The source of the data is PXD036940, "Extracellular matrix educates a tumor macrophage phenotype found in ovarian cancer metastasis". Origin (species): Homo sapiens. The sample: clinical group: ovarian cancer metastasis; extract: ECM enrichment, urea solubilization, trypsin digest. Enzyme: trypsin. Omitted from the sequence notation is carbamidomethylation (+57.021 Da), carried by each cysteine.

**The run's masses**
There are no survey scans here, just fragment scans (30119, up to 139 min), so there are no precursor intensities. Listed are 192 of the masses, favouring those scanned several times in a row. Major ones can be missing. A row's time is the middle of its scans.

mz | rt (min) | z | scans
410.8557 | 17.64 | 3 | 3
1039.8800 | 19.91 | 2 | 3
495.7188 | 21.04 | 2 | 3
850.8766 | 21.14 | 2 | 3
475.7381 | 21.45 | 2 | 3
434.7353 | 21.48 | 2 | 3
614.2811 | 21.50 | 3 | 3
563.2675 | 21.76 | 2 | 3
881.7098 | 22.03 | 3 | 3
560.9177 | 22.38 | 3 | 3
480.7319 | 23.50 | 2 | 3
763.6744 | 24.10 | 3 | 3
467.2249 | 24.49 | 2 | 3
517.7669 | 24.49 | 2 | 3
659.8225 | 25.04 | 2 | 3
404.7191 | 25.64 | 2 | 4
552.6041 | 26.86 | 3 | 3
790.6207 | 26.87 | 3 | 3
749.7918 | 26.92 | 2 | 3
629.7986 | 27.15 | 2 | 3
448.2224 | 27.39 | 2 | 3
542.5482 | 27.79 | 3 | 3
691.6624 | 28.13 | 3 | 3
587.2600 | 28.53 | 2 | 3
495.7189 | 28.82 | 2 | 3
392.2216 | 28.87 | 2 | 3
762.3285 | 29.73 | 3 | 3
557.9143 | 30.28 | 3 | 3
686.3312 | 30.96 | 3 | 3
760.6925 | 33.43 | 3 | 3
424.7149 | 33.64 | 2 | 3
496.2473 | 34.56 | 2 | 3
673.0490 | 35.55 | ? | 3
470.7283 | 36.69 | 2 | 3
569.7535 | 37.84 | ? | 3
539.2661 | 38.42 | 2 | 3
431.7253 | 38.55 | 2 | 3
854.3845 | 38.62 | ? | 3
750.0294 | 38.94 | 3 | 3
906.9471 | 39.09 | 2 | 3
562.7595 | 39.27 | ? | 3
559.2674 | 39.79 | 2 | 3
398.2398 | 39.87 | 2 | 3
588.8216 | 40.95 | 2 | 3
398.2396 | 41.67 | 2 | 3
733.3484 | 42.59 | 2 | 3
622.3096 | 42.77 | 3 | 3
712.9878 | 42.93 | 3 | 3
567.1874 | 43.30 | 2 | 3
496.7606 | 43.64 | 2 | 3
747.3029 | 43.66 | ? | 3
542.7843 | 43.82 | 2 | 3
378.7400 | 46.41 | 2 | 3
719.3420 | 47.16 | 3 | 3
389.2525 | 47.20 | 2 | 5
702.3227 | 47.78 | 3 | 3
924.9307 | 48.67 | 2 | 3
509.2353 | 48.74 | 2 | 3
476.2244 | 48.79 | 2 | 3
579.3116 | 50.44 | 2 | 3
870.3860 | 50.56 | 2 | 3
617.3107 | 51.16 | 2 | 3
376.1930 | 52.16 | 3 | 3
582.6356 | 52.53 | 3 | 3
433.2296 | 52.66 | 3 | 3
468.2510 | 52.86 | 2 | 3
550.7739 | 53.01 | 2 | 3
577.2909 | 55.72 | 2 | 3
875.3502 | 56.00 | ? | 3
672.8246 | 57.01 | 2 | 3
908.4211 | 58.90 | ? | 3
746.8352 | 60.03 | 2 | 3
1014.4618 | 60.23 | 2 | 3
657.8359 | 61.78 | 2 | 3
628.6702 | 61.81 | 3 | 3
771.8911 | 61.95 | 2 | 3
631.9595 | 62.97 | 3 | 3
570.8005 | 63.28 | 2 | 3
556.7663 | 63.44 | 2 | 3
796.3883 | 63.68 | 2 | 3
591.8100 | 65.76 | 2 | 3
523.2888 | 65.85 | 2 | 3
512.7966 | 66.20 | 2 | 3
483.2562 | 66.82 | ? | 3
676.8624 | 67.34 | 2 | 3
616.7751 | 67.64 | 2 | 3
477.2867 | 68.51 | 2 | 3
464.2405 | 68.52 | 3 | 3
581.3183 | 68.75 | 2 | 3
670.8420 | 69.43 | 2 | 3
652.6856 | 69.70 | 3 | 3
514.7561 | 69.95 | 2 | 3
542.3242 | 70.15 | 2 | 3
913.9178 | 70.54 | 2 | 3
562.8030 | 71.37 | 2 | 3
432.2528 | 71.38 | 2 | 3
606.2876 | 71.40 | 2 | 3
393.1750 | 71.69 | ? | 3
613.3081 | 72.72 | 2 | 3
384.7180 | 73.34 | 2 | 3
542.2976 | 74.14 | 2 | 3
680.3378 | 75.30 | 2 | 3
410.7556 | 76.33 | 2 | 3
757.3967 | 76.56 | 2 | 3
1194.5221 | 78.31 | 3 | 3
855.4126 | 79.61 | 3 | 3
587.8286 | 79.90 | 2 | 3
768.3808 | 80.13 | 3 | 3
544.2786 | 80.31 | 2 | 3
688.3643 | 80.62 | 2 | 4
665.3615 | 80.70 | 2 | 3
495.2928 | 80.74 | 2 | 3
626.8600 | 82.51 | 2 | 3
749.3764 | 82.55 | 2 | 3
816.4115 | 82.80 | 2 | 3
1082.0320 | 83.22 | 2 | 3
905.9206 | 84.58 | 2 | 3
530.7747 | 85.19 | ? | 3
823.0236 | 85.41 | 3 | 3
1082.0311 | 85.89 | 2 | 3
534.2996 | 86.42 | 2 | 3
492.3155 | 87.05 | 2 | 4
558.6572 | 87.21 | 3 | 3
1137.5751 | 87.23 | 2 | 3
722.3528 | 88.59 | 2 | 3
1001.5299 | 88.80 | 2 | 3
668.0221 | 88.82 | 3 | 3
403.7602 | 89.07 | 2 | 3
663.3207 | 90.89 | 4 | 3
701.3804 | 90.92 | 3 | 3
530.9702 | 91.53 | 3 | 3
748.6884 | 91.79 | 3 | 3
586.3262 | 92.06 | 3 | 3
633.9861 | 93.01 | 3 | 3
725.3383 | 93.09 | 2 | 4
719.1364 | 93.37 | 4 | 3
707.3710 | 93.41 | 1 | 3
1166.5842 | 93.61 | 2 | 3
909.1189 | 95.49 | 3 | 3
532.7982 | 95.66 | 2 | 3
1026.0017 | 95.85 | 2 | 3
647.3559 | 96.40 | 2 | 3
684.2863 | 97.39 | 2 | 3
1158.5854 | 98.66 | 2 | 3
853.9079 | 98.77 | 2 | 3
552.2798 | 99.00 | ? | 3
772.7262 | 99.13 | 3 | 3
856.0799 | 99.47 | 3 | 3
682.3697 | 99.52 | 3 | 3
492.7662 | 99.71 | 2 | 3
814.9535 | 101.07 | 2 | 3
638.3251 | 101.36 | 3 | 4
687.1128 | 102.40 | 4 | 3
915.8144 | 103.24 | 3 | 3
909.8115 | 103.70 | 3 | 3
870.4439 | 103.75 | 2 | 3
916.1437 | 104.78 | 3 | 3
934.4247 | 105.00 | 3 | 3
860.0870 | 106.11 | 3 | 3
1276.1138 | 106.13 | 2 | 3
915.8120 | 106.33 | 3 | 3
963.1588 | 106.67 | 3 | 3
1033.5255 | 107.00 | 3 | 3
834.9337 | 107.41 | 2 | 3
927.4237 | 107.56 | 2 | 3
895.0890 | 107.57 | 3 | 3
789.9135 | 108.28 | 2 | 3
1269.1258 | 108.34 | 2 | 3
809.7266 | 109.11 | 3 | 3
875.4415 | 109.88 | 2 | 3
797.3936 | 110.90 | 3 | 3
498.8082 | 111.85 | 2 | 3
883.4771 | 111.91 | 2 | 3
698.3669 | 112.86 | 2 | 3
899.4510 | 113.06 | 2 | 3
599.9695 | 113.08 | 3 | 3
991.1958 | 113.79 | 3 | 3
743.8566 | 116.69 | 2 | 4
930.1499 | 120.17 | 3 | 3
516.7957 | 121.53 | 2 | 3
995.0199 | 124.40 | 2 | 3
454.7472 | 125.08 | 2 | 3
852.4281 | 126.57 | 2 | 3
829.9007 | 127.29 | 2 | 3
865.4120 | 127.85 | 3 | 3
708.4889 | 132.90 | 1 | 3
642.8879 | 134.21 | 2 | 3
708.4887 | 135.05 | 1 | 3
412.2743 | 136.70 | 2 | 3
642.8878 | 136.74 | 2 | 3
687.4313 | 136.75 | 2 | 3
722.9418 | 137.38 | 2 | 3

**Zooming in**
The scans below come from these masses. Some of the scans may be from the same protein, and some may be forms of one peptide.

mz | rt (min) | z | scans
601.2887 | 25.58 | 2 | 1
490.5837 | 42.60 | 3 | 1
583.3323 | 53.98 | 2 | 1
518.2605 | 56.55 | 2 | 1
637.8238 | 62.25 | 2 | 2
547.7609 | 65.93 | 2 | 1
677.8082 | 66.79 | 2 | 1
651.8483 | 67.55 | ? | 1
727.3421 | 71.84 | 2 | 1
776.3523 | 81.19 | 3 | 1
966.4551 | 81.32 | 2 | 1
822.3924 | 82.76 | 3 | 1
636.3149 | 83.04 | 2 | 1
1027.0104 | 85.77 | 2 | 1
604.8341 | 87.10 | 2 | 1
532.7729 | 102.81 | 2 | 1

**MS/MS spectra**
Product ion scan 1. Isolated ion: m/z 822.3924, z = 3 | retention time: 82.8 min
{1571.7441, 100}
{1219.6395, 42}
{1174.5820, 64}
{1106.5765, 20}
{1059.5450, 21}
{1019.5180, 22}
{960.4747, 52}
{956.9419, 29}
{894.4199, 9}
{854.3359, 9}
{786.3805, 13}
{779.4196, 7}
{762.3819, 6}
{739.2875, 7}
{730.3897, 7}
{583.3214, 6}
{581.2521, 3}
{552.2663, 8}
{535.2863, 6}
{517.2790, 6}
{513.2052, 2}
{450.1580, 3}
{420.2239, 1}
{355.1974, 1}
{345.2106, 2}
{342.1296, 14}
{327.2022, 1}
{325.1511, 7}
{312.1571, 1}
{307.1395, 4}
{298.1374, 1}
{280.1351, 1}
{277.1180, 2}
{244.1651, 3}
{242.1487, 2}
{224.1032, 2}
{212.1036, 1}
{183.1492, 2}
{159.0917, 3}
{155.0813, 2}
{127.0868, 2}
Putative peptide: GPSTPLPEDPNWN[+0.9840]VTEFHTTPK
ID confidence: 75%
Alternatives: GPSTPLPEDPN[+0.9840]WNVTEFHTTPK (10%)
The site of the modification is ambiguous.
Fragment assignments (top candidate):
ion	m/z
a2	127.09
b2	155.08
imm(W)	159.09
internal-PN	212.10
b3-H2O	224.10
y2	244.17
internal-EF	277.12
b4-H2O	325.15
y3-H2O	327.20
internal-PED	342.13
y3	345.21
internal-DPNW	513.21
b6-H2O	535.29
internal-PLPED	552.27
y5	583.32
y6	730.39
y13^2	786.38
b9	894.42
y16^2	956.94
y8	960.47
y9	1059.55
y10	1174.58
y13	1571.74

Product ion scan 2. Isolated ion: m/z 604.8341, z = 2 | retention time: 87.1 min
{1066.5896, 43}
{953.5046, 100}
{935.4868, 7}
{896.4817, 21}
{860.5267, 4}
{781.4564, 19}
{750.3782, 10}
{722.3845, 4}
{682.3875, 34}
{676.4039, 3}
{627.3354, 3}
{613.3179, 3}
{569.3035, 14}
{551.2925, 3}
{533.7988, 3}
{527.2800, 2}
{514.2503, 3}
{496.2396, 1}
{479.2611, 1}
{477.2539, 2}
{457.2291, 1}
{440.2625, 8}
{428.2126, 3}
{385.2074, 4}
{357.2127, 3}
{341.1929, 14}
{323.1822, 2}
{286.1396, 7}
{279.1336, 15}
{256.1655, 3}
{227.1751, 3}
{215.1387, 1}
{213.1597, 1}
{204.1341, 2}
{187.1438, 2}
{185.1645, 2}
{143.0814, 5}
Putative peptide: [+43.0058]-VLGDVIEVHGK
ID confidence: 80%
Alternatives: n/a
Fragment assignments:
ion	m/z
b1	143.08
internal-VI-CO	185.16
y2	204.13
internal-VI	213.16
b2	256.17
internal-LGD	286.14
y3-H2O	323.18
y3	341.19
internal-LGDV	385.21
b4	428.21
y4	440.26
internal-DVIE	457.23
y9^2	477.25
internal-IEVH	479.26
b5	527.28
y10^2	533.80
y5-H2O	551.29
y5	569.30
y6	682.39
y7	781.46
y8	896.48
y9-H2O	935.49
y9	953.50
y10	1066.59

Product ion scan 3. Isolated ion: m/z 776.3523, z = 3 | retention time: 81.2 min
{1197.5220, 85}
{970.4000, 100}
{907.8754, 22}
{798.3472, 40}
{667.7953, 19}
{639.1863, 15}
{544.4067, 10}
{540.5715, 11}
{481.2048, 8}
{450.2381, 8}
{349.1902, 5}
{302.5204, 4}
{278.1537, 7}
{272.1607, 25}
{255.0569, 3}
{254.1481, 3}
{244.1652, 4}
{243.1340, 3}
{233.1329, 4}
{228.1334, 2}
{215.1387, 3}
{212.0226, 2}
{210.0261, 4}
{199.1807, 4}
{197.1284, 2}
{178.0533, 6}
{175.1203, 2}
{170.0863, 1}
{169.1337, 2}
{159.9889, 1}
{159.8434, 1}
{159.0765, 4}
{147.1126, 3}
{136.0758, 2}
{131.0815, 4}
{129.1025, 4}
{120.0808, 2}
Putative peptide: SALLEFACTHNLGN[+0.9840]CSTTAMK
ID confidence: 95%
Alternatives: n/a
Fragment assignments:
ion	m/z
imm(F)	120.08
y1-H2O	129.10
a2	131.08
y1	147.11
b2	159.08
internal-LE-CO	215.14
internal-NL	228.13
internal-LE	243.13
a3	244.17
b3-H2O	254.15
b3	272.16
y2	278.15
y3	349.19
y4	450.24
y12^2	667.80
y7	798.35
y9	970.40
y11	1197.52

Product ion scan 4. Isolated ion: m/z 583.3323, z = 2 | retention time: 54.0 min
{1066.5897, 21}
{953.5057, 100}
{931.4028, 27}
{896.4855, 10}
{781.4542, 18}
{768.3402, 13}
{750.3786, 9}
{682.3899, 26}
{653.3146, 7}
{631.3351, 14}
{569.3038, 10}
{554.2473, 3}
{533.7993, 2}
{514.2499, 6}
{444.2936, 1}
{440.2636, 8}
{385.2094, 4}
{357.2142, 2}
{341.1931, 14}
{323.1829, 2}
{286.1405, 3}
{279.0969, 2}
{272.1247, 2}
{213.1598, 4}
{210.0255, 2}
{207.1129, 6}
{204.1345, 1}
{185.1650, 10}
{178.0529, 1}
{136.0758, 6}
Putative peptide: VLGDVIEVHGK
ID confidence: 99%
Alternatives: n/a
Fragment assignments:
ion	m/z
a2	185.17
y2	204.13
b2	213.16
internal-GDV	272.12
internal-LGD	286.14
y3-H2O	323.18
y3	341.19
a4	357.21
b4	385.21
y4	440.26
y10^2	533.80
y5	569.30
y6	682.39
y7	781.45
y8	896.49
y9	953.51
y10	1066.59

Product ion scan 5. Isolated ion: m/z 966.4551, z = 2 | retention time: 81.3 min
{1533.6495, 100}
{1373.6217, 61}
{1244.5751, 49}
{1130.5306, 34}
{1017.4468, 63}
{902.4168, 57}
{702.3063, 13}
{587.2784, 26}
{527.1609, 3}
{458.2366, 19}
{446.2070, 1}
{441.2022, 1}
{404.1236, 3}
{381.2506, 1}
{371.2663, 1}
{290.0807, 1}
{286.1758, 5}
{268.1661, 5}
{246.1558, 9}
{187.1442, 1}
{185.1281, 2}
Putative peptide: IATLCENLDSLDEPDAR
ID confidence: 99%
Alternatives: n/a
Fragment assignments:
ion	m/z
b2	185.13
y2	246.16
b3-H2O	268.17
b3	286.18
internal-CE	290.08
b4-H2O	381.25
internal-CEN	404.12
internal-ATLC	446.21
y4	458.24
y5	587.28
y6	702.31
y8	902.42
y9	1017.45
y10	1130.53
y11	1244.58
y12	1373.62
y13	1533.65

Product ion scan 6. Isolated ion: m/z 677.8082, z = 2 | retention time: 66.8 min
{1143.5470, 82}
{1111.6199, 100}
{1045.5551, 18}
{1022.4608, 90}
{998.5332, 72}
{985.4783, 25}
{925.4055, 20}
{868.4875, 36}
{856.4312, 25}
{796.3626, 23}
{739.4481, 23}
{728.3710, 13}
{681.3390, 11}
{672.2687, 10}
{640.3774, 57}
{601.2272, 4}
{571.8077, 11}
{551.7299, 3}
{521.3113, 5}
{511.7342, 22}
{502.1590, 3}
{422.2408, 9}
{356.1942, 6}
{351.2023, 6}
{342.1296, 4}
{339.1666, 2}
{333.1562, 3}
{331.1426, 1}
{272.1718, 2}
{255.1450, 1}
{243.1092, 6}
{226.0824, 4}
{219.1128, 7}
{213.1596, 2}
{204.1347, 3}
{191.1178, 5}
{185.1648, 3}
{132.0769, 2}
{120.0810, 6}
Putative peptide: FANPEDCVAFGK
ID confidence: 99%
Alternatives: n/a
Fragment assignments:
ion	m/z
imm(F)	120.08
a2	191.12
y2	204.13
b2	219.11
internal-CVA	331.14
b3	333.16
internal-PED	342.13
y3	351.20
y4	422.24
internal-PEDC	502.16
y9^2	511.73
y5	521.31
internal-PEDCV	601.23
internal-PEDCVA	672.27
y6	681.34
y7	796.36
y8	925.41
y9	1022.46

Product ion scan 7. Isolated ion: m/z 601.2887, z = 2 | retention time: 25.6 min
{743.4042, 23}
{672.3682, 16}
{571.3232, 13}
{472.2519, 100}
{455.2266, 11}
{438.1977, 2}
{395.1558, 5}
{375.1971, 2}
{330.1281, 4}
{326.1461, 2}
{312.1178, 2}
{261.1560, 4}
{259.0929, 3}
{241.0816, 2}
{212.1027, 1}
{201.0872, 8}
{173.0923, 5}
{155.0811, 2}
Putative peptide: AEEEATVPNNK
ID confidence: 99%
Alternatives: n/a
Fragment assignments:
ion	m/z
a2	173.09
b2	201.09
internal-PN	212.10
internal-EE-H2O	241.08
internal-EE	259.09
y2	261.16
b3-H2O	312.12
internal-PNN	326.15
b3	330.13
y3	375.20
y4-NH3	455.23
y4	472.25
y5	571.32
y6	672.37
y7	743.40

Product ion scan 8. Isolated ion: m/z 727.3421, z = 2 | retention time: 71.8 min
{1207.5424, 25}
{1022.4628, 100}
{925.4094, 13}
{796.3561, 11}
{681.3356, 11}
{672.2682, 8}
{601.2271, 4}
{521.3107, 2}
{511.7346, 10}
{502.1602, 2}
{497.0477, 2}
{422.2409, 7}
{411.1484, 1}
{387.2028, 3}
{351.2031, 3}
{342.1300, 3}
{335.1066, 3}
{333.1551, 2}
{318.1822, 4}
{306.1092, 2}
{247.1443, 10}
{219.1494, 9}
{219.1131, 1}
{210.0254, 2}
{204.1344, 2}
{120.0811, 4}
Compared with scan 6, this peptide measures about 99.07 Da heavier. Recurring here: that scan's y2, y3, y4, y5, y6, y8, y9 and y9^2. Shifted by that mass: that scan's b2 to 318.18 (b3 here).
Putative peptide: VFANPEDCVAFGK
ID confidence: 99%
Alternatives: n/a
Fragment assignments:
ion	m/z
imm(F)	120.08
y2	204.13
internal-FA	219.11
a2	219.15
b2	247.14
b3	318.18
internal-FAN	333.16
internal-PED	342.13
y3	351.20
y4	422.24
internal-PEDC	502.16
y9^2	511.73
y5	521.31
internal-PEDCV	601.23
internal-PEDCVA	672.27
y6	681.34
y8	925.41
y9	1022.46
y11	1207.54

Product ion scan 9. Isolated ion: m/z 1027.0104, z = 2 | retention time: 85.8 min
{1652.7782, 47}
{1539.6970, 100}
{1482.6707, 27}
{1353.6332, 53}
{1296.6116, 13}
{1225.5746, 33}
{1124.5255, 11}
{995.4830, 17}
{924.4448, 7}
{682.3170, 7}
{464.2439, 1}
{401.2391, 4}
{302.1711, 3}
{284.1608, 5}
Putative peptide: STLVLGEGATEAEISMTSTR
ID confidence: 99%
Alternatives: n/a
Fragment assignments:
ion	m/z
b3-H2O	284.16
b3	302.17
b4	401.24
y4	464.24
y6	682.32
y8	924.44
y9	995.48
y10	1124.53
y11	1225.57
y12	1296.61
y13	1353.63
y14	1482.67
y15	1539.70
y16	1652.78

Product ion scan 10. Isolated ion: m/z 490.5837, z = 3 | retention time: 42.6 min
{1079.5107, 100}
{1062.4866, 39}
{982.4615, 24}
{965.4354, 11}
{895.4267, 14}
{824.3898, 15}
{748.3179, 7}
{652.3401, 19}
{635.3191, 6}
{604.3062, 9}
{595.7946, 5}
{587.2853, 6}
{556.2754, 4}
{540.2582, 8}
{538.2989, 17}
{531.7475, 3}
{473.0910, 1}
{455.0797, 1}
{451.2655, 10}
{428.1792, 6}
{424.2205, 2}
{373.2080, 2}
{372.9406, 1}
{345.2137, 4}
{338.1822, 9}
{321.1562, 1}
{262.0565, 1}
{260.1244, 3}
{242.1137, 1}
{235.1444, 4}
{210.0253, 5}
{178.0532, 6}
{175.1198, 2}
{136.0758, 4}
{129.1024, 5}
Putative peptide: VYKPSAGN[+0.9840]NSLYR
ID confidence: 95%
Alternatives: n/a
Fragment assignments:
ion	m/z
imm(Y)	136.08
y1	175.12
a2	235.14
y2-NH3	321.16
y2	338.18
internal-PSAGN[+0.9840]	428.18
y3	451.27
y10-NH3^2	531.75
y4	538.30
y10^2	540.26
y11-NH3^2	595.79
y11^2	604.31
y5-NH3	635.32
y5	652.34
y7	824.39
y8	895.43
y9-NH3	965.44
y9	982.46
y10-NH3	1062.49
y10	1079.51

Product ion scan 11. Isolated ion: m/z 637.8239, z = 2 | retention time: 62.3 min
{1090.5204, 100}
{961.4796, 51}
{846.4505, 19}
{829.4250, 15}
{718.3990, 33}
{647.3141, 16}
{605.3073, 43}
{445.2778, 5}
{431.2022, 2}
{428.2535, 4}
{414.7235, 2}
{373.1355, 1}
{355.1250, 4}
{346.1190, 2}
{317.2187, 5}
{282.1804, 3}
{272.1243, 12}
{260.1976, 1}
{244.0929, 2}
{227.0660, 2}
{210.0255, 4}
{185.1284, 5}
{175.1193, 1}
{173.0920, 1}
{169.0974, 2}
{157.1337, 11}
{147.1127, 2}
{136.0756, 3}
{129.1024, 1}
Putative peptide: AIEDQICQGLK
ID confidence: 99%
Alternatives: n/a
Fragment assignments:
ion	m/z
y1-H2O	129.10
y1	147.11
a2	157.13
b2	185.13
internal-DQ	244.09
y2	260.20
y3	317.22
internal-CQG	346.12
internal-EDQ-H2O	355.13
internal-EDQ	373.14
y4-NH3	428.25
y4	445.28
y5	605.31
y6	718.40
y7-NH3	829.43
y7	846.45
y8	961.48
y9	1090.52

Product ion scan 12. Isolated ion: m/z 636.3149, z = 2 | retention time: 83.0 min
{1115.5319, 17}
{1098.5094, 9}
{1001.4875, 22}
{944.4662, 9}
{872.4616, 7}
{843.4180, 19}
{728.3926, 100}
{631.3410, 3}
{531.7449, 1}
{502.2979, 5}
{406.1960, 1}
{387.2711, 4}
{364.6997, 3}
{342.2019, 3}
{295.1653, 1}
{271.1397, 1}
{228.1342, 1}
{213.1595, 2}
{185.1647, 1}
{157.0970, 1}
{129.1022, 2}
Putative peptide: [+43.0058]-LNGTDPEDVIR
ID confidence: 85%
Alternatives: n/a
Fragment assignments:
ion	m/z
a1	129.10
b1	157.10
internal-VI-CO	185.16
internal-VI	213.16
b2	271.14
y6^2	364.70
y3	387.27
y4	502.30
y5	631.34
y6	728.39
y7	843.42
y8	944.47
y9	1001.49
y10-NH3	1098.51
y10	1115.53

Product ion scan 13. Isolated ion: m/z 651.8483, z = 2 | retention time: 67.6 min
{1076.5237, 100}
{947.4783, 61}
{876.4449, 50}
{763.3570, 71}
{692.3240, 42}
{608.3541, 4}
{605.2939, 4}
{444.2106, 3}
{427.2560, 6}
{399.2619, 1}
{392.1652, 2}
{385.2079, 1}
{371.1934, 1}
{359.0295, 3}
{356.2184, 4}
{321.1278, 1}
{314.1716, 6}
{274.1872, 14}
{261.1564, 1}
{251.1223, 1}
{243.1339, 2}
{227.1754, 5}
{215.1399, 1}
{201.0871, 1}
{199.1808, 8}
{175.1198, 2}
Putative peptide: ILEALASSEDVR
ID confidence: 99%
Alternatives: n/a
Fragment assignments:
ion	m/z
y1	175.12
a2	199.18
internal-EA	201.09
internal-LE-CO	215.14
b2	227.18
internal-LE	243.13
y2	274.19
internal-LEA	314.17
b3	356.22
internal-EALA	385.21
a4	399.26
b4	427.26
y5	605.29
y6	692.32
y7	763.36
y8	876.44
y9	947.48
y10	1076.52

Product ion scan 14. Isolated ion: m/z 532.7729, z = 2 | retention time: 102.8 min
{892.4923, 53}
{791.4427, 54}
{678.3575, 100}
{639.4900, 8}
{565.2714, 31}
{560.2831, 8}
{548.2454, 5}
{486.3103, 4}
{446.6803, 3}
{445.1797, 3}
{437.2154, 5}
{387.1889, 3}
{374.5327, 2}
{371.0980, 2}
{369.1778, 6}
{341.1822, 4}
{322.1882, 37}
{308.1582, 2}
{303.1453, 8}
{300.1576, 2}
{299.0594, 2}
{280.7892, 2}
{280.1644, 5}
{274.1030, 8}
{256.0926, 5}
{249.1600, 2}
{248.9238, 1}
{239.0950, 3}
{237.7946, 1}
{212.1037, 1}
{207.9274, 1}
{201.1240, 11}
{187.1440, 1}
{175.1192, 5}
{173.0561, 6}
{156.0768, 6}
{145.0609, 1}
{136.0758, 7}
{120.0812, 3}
Putative peptide: [+43.0058]-ETLLQDFR
ID confidence: 90%
Alternatives: n/a
Fragment assignments:
ion	m/z
imm(F)	120.08
a1	145.06
b1	173.06
y1	175.12
b2-H2O	256.09
b2	274.10
y2	322.19
b3-H2O	369.18
b3	387.19
y3	437.22
y4-NH3	548.25
y4	565.27
y5	678.36
y6	791.44
y7	892.49

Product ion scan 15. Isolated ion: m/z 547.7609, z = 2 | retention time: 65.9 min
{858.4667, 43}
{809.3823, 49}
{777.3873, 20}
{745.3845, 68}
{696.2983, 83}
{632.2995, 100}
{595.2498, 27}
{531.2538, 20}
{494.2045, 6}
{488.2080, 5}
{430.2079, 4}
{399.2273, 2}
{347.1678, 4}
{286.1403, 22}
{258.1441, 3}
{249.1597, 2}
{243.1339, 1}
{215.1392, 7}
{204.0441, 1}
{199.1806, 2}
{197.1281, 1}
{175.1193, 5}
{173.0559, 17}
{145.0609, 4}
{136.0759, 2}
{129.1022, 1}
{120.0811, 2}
Putative peptide: [+43.0058]-ELLTTM[+15.9949]GDR
ID confidence: 90%
Alternatives: n/a
Fragment assignments:
ion	m/z
a1	145.06
b1	173.06
y1	175.12
internal-LT-H2O	197.13
internal-LT	215.14
a2	258.14
b2	286.14
y3	347.17
b3	399.23
y4-CH4SO	430.21
y4	494.20
y5-CH4SO	531.25
y5	595.25
y6-CH4SO	632.30
y6	696.30
y7-CH4SO	745.38
y7	809.38
y8-CH4SO	858.47

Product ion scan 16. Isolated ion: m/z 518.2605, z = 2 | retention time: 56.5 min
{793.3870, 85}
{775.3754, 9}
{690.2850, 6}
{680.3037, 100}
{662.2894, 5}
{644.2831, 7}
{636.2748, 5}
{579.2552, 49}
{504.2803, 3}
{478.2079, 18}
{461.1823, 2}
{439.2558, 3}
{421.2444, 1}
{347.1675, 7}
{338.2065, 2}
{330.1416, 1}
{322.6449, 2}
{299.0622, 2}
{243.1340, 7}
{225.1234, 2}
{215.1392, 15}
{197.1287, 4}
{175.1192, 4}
Putative peptide: ELLTTMGDR
ID confidence: 99%
Alternatives: n/a
Fragment assignments:
ion	m/z
y1	175.12
a2	215.14
b2-H2O	225.12
b2	243.13
y3-NH3	330.14
b3-H2O	338.21
y3	347.17
b4-H2O	439.26
y4-NH3	461.18
y4	478.21
y5	579.26
y6-H2O	662.29
y6	680.30
y7-H2O	775.38
y7	793.39

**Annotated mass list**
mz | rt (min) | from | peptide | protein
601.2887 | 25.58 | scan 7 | AEEEATVPNNK | LDHB
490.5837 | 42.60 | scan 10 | VYKPSAGN[+0.9840]NSLYR | APOH
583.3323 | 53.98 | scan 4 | VLGDVIEVHGK | CRYAB
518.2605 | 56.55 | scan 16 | ELLTTMGDR | MYL9 (or a close relative)
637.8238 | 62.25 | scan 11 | AIEDQICQGLK | VDAC2
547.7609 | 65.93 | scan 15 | [+43.0058]-ELLTTM[+15.9949]GDR | MYL9 (or a close relative)
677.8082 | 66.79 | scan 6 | FANPEDCVAFGK | MGST1
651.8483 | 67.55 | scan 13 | ILEALASSEDVR | LNPEP
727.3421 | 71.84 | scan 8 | VFANPEDCVAFGK | MGST1
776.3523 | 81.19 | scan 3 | SALLEFACTHNLGN[+0.9840]CSTTAMK | LNPEP
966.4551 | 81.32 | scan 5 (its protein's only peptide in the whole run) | IATLCENLDSLDEPDAR | AP2B1 (rests on one peptide)
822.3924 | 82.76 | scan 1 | GPSTPLPEDPNWN[+0.9840]VTEFHTTPK (site uncertain) | ANPEP
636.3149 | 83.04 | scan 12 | [+43.0058]-LNGTDPEDVIR | MYL9 (or a close relative)
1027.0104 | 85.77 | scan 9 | STLVLGEGATEAEISMTSTR | AMBP
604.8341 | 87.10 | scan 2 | [+43.0058]-VLGDVIEVHGK (uncertain) | CRYAB, if the peptide is right
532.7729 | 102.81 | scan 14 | [+43.0058]-ETLLQDFR | AMBP

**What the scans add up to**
- Scans 3 and 13: 2 peptides of Leucyl-cystinyl aminopeptidase (LNPEP, Q9UIQ6). These scans cover residues 821-841 and 893-904 of its 1025 residues.
- Scans 6 and 8: 2 peptides of Microsomal glutathione S-transferase 1 (MGST1, P10620). These scans cover residues 43-55 of its 155 residues.
- Scans 9 and 14: 2 peptides of Protein AMBP (AMBP, P02760). These scans cover residues 66-85 and 159-166 of its 352 residues.
- Scans 12, 15 and 16: 2 peptides of Myosin regulatory light polypeptide 9 (MYL9, P24844). These scans cover residues 94-104 and 125-133 of its 172 residues. Each could also come from a close relative.